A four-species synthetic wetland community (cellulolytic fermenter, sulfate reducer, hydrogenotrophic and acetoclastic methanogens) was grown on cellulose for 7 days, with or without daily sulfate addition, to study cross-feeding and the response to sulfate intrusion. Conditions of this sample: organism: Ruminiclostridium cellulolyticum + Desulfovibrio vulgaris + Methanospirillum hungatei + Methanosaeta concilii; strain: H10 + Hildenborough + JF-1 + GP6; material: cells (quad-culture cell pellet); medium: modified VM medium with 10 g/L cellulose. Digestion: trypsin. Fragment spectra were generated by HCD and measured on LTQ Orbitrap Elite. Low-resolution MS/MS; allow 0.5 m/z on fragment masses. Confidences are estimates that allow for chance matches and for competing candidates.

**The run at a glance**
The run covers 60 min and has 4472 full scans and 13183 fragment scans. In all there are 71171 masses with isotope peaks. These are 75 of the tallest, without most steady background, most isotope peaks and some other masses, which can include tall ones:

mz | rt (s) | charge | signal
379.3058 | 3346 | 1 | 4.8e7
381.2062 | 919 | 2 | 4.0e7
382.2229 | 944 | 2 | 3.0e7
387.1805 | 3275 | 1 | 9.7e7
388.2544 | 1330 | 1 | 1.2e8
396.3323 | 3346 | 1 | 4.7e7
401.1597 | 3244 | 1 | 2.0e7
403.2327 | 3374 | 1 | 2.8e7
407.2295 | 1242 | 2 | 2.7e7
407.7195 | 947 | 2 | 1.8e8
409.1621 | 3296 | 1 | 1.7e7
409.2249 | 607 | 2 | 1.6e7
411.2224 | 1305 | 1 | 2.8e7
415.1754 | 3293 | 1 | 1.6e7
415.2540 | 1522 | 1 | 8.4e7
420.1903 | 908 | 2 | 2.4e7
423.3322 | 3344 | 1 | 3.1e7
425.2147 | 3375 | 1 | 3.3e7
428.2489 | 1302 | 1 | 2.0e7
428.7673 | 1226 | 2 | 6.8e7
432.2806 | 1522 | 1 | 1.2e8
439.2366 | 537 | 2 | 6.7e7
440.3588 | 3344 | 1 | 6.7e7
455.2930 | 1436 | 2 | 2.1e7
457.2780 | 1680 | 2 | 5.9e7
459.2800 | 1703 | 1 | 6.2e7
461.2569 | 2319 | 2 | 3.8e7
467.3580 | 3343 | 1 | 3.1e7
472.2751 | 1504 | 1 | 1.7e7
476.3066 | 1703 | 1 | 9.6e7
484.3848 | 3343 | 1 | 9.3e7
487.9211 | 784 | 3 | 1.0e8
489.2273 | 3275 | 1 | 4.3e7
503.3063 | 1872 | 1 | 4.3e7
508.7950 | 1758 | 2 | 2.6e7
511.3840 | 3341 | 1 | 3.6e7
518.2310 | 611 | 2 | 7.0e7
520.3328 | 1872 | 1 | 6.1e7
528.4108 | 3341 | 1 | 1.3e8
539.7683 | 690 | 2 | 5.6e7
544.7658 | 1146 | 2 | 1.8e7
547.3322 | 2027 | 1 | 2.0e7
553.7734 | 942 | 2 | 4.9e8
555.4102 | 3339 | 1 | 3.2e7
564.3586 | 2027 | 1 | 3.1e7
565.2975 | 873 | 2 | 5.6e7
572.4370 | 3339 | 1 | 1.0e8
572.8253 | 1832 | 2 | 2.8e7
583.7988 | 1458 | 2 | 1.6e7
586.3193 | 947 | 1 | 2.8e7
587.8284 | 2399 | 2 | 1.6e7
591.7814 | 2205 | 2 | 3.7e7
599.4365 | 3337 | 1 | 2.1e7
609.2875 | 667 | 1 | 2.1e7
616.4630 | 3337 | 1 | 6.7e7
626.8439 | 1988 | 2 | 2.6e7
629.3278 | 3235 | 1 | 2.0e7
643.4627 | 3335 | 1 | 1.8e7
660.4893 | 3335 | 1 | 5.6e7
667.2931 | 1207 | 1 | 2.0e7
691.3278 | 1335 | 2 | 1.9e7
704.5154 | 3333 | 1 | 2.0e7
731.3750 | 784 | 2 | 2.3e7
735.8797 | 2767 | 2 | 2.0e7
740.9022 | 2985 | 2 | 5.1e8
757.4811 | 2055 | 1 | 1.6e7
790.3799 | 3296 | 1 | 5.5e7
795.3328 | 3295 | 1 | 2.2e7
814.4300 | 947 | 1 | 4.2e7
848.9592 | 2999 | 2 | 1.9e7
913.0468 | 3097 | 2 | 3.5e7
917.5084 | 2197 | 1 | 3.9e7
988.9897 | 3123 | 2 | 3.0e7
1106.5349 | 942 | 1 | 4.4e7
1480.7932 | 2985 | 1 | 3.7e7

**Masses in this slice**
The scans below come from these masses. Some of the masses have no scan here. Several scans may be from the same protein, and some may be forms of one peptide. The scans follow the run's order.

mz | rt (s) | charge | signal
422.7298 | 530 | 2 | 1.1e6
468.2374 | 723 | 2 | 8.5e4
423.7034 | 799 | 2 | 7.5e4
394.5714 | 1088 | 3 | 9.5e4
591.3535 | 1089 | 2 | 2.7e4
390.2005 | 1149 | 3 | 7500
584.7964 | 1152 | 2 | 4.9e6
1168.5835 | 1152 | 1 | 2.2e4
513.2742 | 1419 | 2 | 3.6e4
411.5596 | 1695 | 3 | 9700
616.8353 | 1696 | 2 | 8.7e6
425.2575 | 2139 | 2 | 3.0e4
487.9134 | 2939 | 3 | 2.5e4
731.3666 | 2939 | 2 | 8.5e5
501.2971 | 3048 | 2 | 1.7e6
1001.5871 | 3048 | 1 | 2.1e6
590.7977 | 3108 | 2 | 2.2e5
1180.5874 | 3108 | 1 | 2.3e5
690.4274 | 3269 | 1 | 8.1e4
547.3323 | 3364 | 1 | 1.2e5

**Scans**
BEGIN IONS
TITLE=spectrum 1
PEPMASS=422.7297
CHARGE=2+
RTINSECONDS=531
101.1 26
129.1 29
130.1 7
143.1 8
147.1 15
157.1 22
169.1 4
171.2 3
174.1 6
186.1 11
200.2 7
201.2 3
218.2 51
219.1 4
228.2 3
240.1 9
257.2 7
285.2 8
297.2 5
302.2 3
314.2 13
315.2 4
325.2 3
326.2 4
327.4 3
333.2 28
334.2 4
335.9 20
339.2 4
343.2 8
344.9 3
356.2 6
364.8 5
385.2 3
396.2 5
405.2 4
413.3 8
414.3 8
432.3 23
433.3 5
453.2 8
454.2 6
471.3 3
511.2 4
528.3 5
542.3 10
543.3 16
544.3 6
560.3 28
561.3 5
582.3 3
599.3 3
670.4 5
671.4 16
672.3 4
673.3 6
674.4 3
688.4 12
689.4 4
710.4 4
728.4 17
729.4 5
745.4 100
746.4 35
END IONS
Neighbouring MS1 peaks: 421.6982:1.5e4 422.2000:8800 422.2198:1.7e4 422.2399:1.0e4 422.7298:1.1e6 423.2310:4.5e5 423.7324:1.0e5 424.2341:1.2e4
Fragment matches: a2 or y1-H2O (129.1), y1 (147.1), b2 (157.1), y2-H2O (200.2), y2 (218.2), a3 (257.2), b3 (285.2), y3 (333.2), y6-H2O++ (335.9), b4-NH3 (396.2), b4 (413.3), y4 (432.3), y4 13C (433.3), y5-H2O (542.3), y5-NH3 (543.3), y5-NH3 13C (544.3), y5 (560.3), y5 13C (561.3), a6 (599.3), y6-NH3 (671.4), y6-NH3 13C (672.3), y6 (688.4), y6 13C (689.4), y7-NH3 (728.4), y7-NH3 13C (729.4), y7 (745.4), y7 13C (746.4)
Proposed peptides: {"VGQQVDAK": "almost certain"}
Source protein: 4-hydroxy-3-methylbut-2-enyl diphosphate reductase (ispH, B8I2T6)

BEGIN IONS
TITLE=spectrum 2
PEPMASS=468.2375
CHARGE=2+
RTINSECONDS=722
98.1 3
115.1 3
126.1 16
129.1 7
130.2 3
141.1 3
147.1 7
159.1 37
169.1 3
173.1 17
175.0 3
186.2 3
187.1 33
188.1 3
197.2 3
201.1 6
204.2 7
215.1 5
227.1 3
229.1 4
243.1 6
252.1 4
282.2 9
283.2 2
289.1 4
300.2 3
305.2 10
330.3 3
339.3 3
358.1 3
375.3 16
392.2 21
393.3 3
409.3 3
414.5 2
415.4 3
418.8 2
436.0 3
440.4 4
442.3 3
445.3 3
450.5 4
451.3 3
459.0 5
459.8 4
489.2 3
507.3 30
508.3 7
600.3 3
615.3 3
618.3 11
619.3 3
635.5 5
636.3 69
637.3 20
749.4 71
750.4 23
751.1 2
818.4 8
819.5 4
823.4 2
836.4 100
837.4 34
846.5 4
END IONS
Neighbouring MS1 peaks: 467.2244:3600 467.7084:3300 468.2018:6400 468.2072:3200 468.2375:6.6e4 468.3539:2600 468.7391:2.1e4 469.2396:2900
Fragment matches: y1-H2O (129.1), y1 (147.1), a2 (159.1), b2-H2O (169.1), y2-H2O (186.2), b2 (187.1), y2 (204.2), b3-H2O (282.2), b3 (300.2), y3 (305.2), y7++ or y4-NH3 (375.3), y4 (392.2), y4 13C (393.3), y5-H2O (489.2), y5 (507.3), y5 13C (508.3), y6-H2O (618.3), y6 (636.3), y6 13C (637.3), y7 (749.4), y7 13C (750.4), y8-H2O (818.4), y8 (836.4), y8 13C (837.4)
Proposed peptides: {"VSIEDSTGK": "almost certain"}
Source protein: ATP-dependent DNA helicase RecG (Ccel_1882, B8I387)

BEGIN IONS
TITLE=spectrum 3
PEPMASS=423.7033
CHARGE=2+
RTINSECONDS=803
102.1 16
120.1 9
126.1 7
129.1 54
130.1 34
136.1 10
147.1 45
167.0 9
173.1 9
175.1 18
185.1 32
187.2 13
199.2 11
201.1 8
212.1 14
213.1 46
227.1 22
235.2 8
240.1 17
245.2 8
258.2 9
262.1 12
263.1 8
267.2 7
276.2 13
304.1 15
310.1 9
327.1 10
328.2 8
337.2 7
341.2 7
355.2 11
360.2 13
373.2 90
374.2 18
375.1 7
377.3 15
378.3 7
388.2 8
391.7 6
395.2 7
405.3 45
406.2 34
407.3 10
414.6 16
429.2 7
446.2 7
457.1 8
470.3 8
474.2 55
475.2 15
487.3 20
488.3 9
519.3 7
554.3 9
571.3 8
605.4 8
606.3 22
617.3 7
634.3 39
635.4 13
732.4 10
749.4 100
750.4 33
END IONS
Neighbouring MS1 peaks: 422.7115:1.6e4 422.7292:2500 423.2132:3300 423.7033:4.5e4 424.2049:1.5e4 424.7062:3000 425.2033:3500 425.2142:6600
Fragment matches: imm(F) (120.1), y1-H2O (129.1), y1 (147.1), a2 (185.1), b2 (213.1), y2-H2O (258.2), y2 (276.2), y3-H2O (355.2), b3 (360.2), y3 (373.2), y3 13C (374.2), p-H2O++ (414.6), a4 (446.2), b4-NH3 (457.1), b4 (474.2), b4 13C (475.2), y4 (487.3), b5-NH3 (554.3), b5 (571.3), y5-NH3 (617.3), y5 (634.3), y5 13C (635.4), y6-NH3 (732.4), y6 (749.4), y6 13C (750.4)
Proposed peptides: {"PDFNPEK": "almost certain"}
Source protein: 4-hydroxy-3-methylbut-2-enyl diphosphate reductase (ispH, B8I2T6)

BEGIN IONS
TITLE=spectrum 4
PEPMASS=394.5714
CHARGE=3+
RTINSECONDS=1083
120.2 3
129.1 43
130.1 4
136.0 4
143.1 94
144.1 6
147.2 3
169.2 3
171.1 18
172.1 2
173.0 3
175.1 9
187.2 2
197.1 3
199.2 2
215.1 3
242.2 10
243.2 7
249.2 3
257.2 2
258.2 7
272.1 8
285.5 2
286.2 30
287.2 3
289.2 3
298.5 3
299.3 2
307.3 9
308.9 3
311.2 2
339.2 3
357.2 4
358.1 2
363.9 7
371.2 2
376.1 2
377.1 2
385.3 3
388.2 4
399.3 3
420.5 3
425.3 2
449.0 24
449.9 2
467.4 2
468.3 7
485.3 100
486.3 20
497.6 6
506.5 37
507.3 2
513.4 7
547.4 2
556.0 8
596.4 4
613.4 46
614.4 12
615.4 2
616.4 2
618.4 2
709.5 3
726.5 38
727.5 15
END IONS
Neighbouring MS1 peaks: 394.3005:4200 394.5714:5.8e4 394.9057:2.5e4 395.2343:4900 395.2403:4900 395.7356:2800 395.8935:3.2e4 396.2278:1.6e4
Fragment matches: a2 (143.1), b2 (171.1), y1 (175.1), a3 (258.2), y2-NH3 (272.1), b3 (286.2), y2 (289.2), y5++ (307.3), y6++ (363.9), y3 (388.2), y7++ (420.5), y8++ (449.0), y4 (485.3), y4 13C (486.3), y9++ (506.5), y10++ (556.0), y5 (613.4), y5 13C (614.4), y6 (726.5), y6 13C (727.5)
Proposed peptides: {"AVDGIIKPVNR": "almost certain"}
Source protein: Cadherin-like beta-sandwich-like domain-containing protein (Ccel_2490, B8I653)

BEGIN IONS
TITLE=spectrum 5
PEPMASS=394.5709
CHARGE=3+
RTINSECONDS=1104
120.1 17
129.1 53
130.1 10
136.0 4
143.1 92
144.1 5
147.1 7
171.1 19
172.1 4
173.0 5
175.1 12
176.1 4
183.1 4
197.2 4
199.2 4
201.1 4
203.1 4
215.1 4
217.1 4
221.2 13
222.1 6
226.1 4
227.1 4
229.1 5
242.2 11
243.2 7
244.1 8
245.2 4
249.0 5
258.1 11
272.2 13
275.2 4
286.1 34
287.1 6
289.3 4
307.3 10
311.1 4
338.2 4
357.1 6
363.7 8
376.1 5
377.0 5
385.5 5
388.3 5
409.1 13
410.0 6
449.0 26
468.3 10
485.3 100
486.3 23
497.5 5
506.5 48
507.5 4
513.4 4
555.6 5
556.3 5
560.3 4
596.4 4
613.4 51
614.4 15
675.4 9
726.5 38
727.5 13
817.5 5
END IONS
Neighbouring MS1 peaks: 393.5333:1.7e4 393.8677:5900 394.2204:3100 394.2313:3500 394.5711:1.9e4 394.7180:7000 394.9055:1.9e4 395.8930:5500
The same precursor as scan 4 and at about the same time. Shared peaks include scan 4's y3, y4, y5, y5++, y6, y6++, y8++ and y9++.
Fragment matches: a2 (143.1), b2 (171.1), y1 (175.1), a3 (258.1), y2-NH3 (272.2), b3 (286.1), y2 (289.3), y5++ (307.3), y6++ (363.7), y3 (388.3), y8++ (449.0), y4-NH3 (468.3), y4 (485.3), y4 13C (486.3), y9++ (506.5), y5 (613.4), y5 13C (614.4), y6 (726.5), y6 13C (727.5)
Proposed peptides: {"AVDGIIKPVNR": "almost certain"}
Source protein: Cadherin-like beta-sandwich-like domain-containing protein (Ccel_2490, B8I653)

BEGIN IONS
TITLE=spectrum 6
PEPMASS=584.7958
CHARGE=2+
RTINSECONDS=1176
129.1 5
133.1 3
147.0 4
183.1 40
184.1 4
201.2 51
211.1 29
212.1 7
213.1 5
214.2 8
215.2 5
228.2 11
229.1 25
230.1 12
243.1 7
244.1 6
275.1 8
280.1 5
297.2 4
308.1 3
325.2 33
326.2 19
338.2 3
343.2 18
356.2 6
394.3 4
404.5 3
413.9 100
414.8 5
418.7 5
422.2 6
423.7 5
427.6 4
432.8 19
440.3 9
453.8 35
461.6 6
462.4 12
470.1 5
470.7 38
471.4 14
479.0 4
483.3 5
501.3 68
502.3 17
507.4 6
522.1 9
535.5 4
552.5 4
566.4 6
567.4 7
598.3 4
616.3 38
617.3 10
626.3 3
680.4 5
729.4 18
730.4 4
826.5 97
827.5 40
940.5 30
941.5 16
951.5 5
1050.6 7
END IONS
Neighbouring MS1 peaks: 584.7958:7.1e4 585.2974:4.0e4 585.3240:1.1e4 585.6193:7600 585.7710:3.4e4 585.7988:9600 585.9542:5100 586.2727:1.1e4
Fragment matches: y1-H2O (129.1), y1 (147.0), a2 (201.2), b2-H2O (211.1), b2 (229.1), y3 (275.1), b3-H2O (325.2), b3 (343.2), y8++ (413.9), b4-H2O (422.2), b4 (440.3), y9++ (470.7), y5-H2O (483.3), y5 (501.3), y5 13C (502.3), y6-H2O (598.3), y6 (616.3), y6 13C (617.3), y7 (729.4), y7 13C (730.4), y8 (826.5), y8 13C (827.5), y9 (940.5), y9 13C (941.5), b9 (951.5)
Proposed peptides: {"EVNPIDPEGAK": "almost certain"}
Source protein: 4-hydroxy-3-methylbut-2-enyl diphosphate reductase (ispH, B8I2T6)

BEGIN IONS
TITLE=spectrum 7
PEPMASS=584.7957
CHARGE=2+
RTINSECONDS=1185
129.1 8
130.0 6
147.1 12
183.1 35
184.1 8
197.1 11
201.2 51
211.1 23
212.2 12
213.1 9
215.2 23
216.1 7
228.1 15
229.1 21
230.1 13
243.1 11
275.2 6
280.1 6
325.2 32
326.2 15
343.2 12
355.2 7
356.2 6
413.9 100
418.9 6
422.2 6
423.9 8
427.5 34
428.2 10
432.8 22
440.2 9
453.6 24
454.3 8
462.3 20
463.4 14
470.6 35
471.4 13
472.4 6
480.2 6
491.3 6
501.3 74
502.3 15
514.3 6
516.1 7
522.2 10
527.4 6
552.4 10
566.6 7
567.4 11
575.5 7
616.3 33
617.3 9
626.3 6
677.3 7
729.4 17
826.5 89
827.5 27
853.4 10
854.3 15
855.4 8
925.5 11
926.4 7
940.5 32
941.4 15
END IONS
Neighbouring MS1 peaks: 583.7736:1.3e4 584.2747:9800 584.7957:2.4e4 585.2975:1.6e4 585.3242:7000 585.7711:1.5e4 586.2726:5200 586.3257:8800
Same precursor as scan 6 and at about the same time. Recurring here: that scan's y3, y5, y6, y7, y8, y8++, y9 and y9++.
Fragment matches: y1-H2O (129.1), y1 (147.1), a2 (201.2), b2-H2O (211.1), b2 (229.1), y3 (275.2), b3-H2O (325.2), b3 (343.2), y8++ (413.9), b4-H2O (422.2), b4 (440.2), y9++ (470.6), y5 (501.3), y5 13C (502.3), y6 (616.3), y6 13C (617.3), y7 (729.4), y8 (826.5), y8 13C (827.5), y9 (940.5), y9 13C (941.4)
Proposed peptides: {"EVNPIDPEGAK": "almost certain"}
Source protein: 4-hydroxy-3-methylbut-2-enyl diphosphate reductase (ispH, B8I2T6)

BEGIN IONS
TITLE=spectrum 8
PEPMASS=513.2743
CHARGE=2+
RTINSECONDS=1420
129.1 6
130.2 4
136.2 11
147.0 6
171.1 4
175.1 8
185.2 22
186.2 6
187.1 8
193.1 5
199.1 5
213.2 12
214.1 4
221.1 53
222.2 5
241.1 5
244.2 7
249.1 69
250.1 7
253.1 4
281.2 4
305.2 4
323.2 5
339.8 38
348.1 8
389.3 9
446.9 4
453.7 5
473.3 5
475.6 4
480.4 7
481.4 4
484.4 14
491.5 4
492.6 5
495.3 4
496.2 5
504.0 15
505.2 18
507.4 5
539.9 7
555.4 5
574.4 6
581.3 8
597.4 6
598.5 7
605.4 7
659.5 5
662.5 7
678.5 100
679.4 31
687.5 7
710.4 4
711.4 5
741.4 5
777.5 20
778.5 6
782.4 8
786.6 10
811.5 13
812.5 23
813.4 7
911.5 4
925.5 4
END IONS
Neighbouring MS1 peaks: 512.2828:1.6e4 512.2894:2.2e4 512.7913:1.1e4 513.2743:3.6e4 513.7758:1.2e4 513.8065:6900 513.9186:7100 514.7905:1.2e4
Fragment matches: imm(Y) (136.2), y1 (175.1), a2 (221.1), b2 (249.1), y6++ (339.8), b3 (348.1), y7++ (389.3), y4 (480.4), y5 (581.3), y6 (678.5), y6 13C (679.4), y7 (777.5), y7 13C (778.5)
Proposed peptides: {"TFVPTAAYR": "highly likely"}
Source protein: Cadherin-like beta-sandwich-like domain-containing protein (Ccel_2490, B8I653)

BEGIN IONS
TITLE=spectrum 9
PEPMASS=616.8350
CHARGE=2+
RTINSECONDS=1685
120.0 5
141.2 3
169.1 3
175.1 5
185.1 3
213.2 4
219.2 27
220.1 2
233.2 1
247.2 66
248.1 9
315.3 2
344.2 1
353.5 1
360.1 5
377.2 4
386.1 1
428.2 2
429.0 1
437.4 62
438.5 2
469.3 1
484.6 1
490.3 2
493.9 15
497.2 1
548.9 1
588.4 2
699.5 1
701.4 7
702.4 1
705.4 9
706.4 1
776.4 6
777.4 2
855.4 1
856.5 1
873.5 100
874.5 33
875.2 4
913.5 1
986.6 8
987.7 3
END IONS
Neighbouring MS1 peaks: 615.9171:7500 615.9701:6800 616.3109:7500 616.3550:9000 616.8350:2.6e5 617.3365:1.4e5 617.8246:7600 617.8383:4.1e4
Fragment matches: imm(F) (120.0), y1 (175.1), a2 (219.2), b2 (247.2), y3 (377.2), y8-H2O++ (428.2), y8++ (437.4), y4 (490.3), y9++ (493.9), y6 (705.4), y6 13C (706.4), y7 (776.4), y7 13C (777.4), b8 (856.5), y8 (873.5), y8 13C (874.5), y9 (986.6), y9 13C (987.7)
Proposed peptides: {"VFIPASQISDR": "almost certain"}
Source protein: 4-hydroxy-3-methylbut-2-enyl diphosphate reductase (ispH, B8I2T6)

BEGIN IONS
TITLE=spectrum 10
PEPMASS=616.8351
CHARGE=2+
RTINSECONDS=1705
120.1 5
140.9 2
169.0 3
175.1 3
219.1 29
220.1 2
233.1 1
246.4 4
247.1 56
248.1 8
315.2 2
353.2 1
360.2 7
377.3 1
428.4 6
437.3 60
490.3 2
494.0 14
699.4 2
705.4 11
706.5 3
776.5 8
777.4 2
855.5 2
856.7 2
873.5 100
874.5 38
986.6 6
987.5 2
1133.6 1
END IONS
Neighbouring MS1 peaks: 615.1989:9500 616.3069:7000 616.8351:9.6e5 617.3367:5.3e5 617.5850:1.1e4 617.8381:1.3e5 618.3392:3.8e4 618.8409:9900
The same precursor as scan 9 and at about the same time. Shared peaks include scan 9's y3, y4, y6, y7, y8, y8++, y9 and y9++.
Fragment matches: imm(F) (120.1), y1 (175.1), a2 (219.1), b2 (247.1), y3 (377.3), y8-H2O++ (428.4), y8++ (437.3), y4 (490.3), y9++ (494.0), y6 (705.4), y6 13C (706.5), y7 (776.5), y7 13C (777.4), y8-H2O (855.5), y8 (873.5), y8 13C (874.5), y9 (986.6), y9 13C (987.5), y10 (1133.6)
Proposed peptides: {"VFIPASQISDR": "almost certain"}
Source protein: 4-hydroxy-3-methylbut-2-enyl diphosphate reductase (ispH, B8I2T6)

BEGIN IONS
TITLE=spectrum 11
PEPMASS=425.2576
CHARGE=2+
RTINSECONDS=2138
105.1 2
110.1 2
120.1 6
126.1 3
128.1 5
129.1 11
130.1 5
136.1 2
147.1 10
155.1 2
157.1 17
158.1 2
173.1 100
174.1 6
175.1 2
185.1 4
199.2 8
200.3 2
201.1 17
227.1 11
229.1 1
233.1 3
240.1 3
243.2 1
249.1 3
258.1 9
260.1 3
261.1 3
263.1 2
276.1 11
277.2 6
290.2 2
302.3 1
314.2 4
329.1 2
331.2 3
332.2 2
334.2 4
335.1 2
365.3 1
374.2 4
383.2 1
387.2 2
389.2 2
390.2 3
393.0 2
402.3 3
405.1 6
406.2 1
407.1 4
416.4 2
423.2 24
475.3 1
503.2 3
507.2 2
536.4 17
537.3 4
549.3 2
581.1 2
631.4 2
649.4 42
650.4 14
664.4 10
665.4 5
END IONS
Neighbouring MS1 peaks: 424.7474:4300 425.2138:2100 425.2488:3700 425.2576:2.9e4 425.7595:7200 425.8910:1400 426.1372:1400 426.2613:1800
Fragment matches: imm(F) (120.1), y1-H2O (129.1), y1 (147.1), a2 (173.1), b2 (201.1), y2-H2O (258.1), y2 (276.1), b3 (314.2), y3-H2O (405.1), y3 (423.2), y4 (536.4), y4 13C (537.3), y5-H2O (631.4), y5 (649.4), y5 13C (650.4)
Proposed peptides: {"SILLFEK": "almost certain"}
Source protein: Lipoprotein, putative (DVU_3352, Q725S2, Nitratidesulfovibrio vulgaris)

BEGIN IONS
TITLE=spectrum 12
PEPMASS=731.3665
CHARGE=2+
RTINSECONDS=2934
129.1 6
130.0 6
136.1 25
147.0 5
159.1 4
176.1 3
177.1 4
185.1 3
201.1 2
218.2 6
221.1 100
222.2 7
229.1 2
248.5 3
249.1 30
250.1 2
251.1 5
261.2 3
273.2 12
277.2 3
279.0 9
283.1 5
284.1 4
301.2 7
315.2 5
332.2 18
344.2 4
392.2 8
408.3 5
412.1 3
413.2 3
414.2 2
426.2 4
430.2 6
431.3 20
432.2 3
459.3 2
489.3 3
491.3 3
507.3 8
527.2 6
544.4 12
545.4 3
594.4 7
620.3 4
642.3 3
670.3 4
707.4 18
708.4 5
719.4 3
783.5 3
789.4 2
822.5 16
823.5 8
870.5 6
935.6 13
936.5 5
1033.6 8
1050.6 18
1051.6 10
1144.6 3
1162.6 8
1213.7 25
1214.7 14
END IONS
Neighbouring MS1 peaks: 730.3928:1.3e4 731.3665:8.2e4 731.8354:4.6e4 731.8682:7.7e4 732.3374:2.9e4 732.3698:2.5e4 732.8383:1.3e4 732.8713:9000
Fragment matches: y1-H2O (129.1), imm(Y) (136.1), y1 (147.0), y2-NH3 (201.1), y2 (218.2), a2 (221.1), b2 (249.1), y3-NH3 (315.2), y3 (332.2), y4-H2O (413.2), y4 (431.3), y4 13C (432.2), b4 (527.2), y5 (544.4), y5 13C (545.4), y6 (707.4), y6 13C (708.4), y7 (822.5), y7 13C (823.5), y8 (935.6), y8 13C (936.5), y9-NH3 (1033.6), y9 (1050.6), y9 13C (1051.6), y10 (1213.7), y10 13C (1214.7)
Proposed peptides: {"TFYDLDYIVNAK": "almost certain"}
Source protein: NAD-dependent protein deacetylase (cobB, B8I377)

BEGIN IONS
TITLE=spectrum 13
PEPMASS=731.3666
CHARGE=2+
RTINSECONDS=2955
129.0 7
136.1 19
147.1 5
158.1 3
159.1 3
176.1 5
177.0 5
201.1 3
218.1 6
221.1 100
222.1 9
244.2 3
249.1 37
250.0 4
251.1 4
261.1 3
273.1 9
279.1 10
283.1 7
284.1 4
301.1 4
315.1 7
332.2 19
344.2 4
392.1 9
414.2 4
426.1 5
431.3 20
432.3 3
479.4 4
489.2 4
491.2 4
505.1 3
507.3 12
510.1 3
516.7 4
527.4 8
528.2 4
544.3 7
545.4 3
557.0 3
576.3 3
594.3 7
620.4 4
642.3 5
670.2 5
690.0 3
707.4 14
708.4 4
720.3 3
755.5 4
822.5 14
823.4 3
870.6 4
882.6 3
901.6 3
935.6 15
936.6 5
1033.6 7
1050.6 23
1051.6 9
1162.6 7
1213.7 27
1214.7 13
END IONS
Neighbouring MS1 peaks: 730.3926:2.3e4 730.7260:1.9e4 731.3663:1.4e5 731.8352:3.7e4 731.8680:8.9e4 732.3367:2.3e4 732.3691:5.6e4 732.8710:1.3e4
Same precursor as scan 12 and at about the same time. Recurring here: that scan's y3, y4, y5, y6, y7, y8, y9 and y10.
Fragment matches: y1-H2O (129.0), imm(Y) (136.1), y1 (147.1), y2-NH3 (201.1), y2 (218.1), a2 (221.1), b2 (249.1), y3-NH3 (315.1), y3 (332.2), y4-NH3 (414.2), y4 (431.3), y4 13C (432.3), y5 (544.3), y5 13C (545.4), y6 (707.4), y6 13C (708.4), b6 (755.5), y7 (822.5), y7 13C (823.4), y8 (935.6), y8 13C (936.6), y9-NH3 (1033.6), y9 (1050.6), y9 13C (1051.6), y10 (1213.7), y10 13C (1214.7)
Proposed peptides: {"TFYDLDYIVNAK": "almost certain"}
Source protein: NAD-dependent protein deacetylase (cobB, B8I377)

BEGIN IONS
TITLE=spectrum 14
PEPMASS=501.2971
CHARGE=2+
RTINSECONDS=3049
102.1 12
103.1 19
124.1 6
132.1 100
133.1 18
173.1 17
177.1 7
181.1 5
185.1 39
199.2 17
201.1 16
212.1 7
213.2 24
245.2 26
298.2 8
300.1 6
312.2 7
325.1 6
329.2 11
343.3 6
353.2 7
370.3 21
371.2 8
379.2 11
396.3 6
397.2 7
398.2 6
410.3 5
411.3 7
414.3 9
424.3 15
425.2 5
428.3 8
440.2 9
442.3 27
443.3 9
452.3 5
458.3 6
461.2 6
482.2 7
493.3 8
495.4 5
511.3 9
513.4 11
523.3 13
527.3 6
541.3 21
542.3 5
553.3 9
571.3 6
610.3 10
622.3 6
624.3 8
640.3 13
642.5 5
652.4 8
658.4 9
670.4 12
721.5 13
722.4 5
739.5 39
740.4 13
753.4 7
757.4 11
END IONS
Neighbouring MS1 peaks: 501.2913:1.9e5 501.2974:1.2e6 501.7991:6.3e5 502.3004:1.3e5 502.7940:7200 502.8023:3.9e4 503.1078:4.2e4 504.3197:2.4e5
Fragment matches: y1 (132.1), a2 (185.1), b2 (213.2), y2 (245.2), a4 (343.3), b4-H2O (353.2), b4 (371.2), a5 (414.3), b5-H2O (424.3), b5-H2O 13C (425.2), b5 (442.3), y4 (461.2), a6 (513.4), b6-H2O (523.3), b6 (541.3), b7-H2O (652.4), b7 (670.4), b8-H2O (739.5), b8-H2O 13C (740.4), b8 (757.4)
Proposed peptides: {"VLGTAVESLL": "almost certain"}
Source protein: NAD-dependent protein deacetylase (cobB, B8I377)

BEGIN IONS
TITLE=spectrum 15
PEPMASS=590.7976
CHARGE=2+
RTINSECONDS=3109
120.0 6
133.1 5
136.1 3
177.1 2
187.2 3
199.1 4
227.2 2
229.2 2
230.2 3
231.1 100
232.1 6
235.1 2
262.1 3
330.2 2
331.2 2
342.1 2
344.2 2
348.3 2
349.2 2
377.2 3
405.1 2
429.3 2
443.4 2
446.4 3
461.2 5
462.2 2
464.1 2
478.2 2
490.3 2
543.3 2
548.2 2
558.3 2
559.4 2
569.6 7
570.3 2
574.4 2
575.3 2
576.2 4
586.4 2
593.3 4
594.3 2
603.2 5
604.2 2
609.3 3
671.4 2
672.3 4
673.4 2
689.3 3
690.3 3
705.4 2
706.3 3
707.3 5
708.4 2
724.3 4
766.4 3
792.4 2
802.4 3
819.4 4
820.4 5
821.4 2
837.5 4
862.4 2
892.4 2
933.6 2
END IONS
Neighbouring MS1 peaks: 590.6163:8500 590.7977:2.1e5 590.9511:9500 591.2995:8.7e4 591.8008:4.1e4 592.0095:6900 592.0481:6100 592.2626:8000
Fragment matches: imm(F) (120.0), a2 (199.1), b2 (227.2), y2 (231.1), y3 (344.2), b5 (603.2), b5 13C (604.2), b6-H2O (672.3), b6 (690.3), y6-H2O (707.3), y6-H2O 13C (708.4), b7-H2O (819.4), b7-NH3 (820.4), b7 (837.5), b8-NH3 (933.6)
Proposed peptides: {"LIDNFSFIPD": "almost certain"}
Source protein: Pantothenate synthetase (panC, B8I2Z3)

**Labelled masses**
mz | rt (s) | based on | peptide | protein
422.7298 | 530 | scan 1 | VGQQVDAK | ispH
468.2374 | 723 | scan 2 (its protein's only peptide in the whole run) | VSIEDSTGK | ATP-dependent DNA helicase RecG (B8I387) (rests on one peptide)
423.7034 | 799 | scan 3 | PDFNPEK | ispH
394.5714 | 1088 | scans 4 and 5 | AVDGIIKPVNR | Cadherin-like beta-sandwich-like domain-containing protein (B8I653)
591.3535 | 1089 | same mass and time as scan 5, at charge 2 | AVDGIIKPVNR | Cadherin-like beta-sandwich-like domain-containing protein (B8I653)
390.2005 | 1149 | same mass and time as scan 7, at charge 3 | EVNPIDPEGAK | ispH
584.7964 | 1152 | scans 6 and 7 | EVNPIDPEGAK | ispH
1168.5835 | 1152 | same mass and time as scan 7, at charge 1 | EVNPIDPEGAK | ispH
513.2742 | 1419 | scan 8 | TFVPTAAYR | Cadherin-like beta-sandwich-like domain-containing protein (B8I653)
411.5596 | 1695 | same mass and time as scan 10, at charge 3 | VFIPASQISDR | ispH
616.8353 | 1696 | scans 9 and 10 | VFIPASQISDR | ispH
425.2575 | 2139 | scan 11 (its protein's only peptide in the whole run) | SILLFEK | Lipoprotein, putative (Q725S2) (rests on one peptide)
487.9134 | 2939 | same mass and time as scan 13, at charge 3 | TFYDLDYIVNAK | cobB
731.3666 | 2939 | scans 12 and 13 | TFYDLDYIVNAK | cobB
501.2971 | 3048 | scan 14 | VLGTAVESLL | cobB
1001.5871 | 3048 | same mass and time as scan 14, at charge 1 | VLGTAVESLL | cobB
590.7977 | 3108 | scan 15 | LIDNFSFIPD | panC
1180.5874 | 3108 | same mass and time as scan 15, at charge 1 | LIDNFSFIPD | panC
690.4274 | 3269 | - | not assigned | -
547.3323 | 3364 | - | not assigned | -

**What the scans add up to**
- Scans 1, 3, 6, 7, 9 and 10: 4 peptides of 4-hydroxy-3-methylbut-2-enyl diphosphate reductase (ispH, B8I2T6). These scans cover residues 338-344, 413-423, 607-614 and 631-641 of its 672 residues.
- Scans 4, 5 and 8: 2 peptides of Cadherin-like beta-sandwich-like domain-containing protein (Ccel_2490, B8I653). These scans cover residues 24-34 and 108-116 of its 448 residues.
- Scans 12, 13 and 14: 2 peptides of NAD-dependent protein deacetylase (cobB, B8I377). These scans cover residues 134-145 and 235-244 of its 244 residues.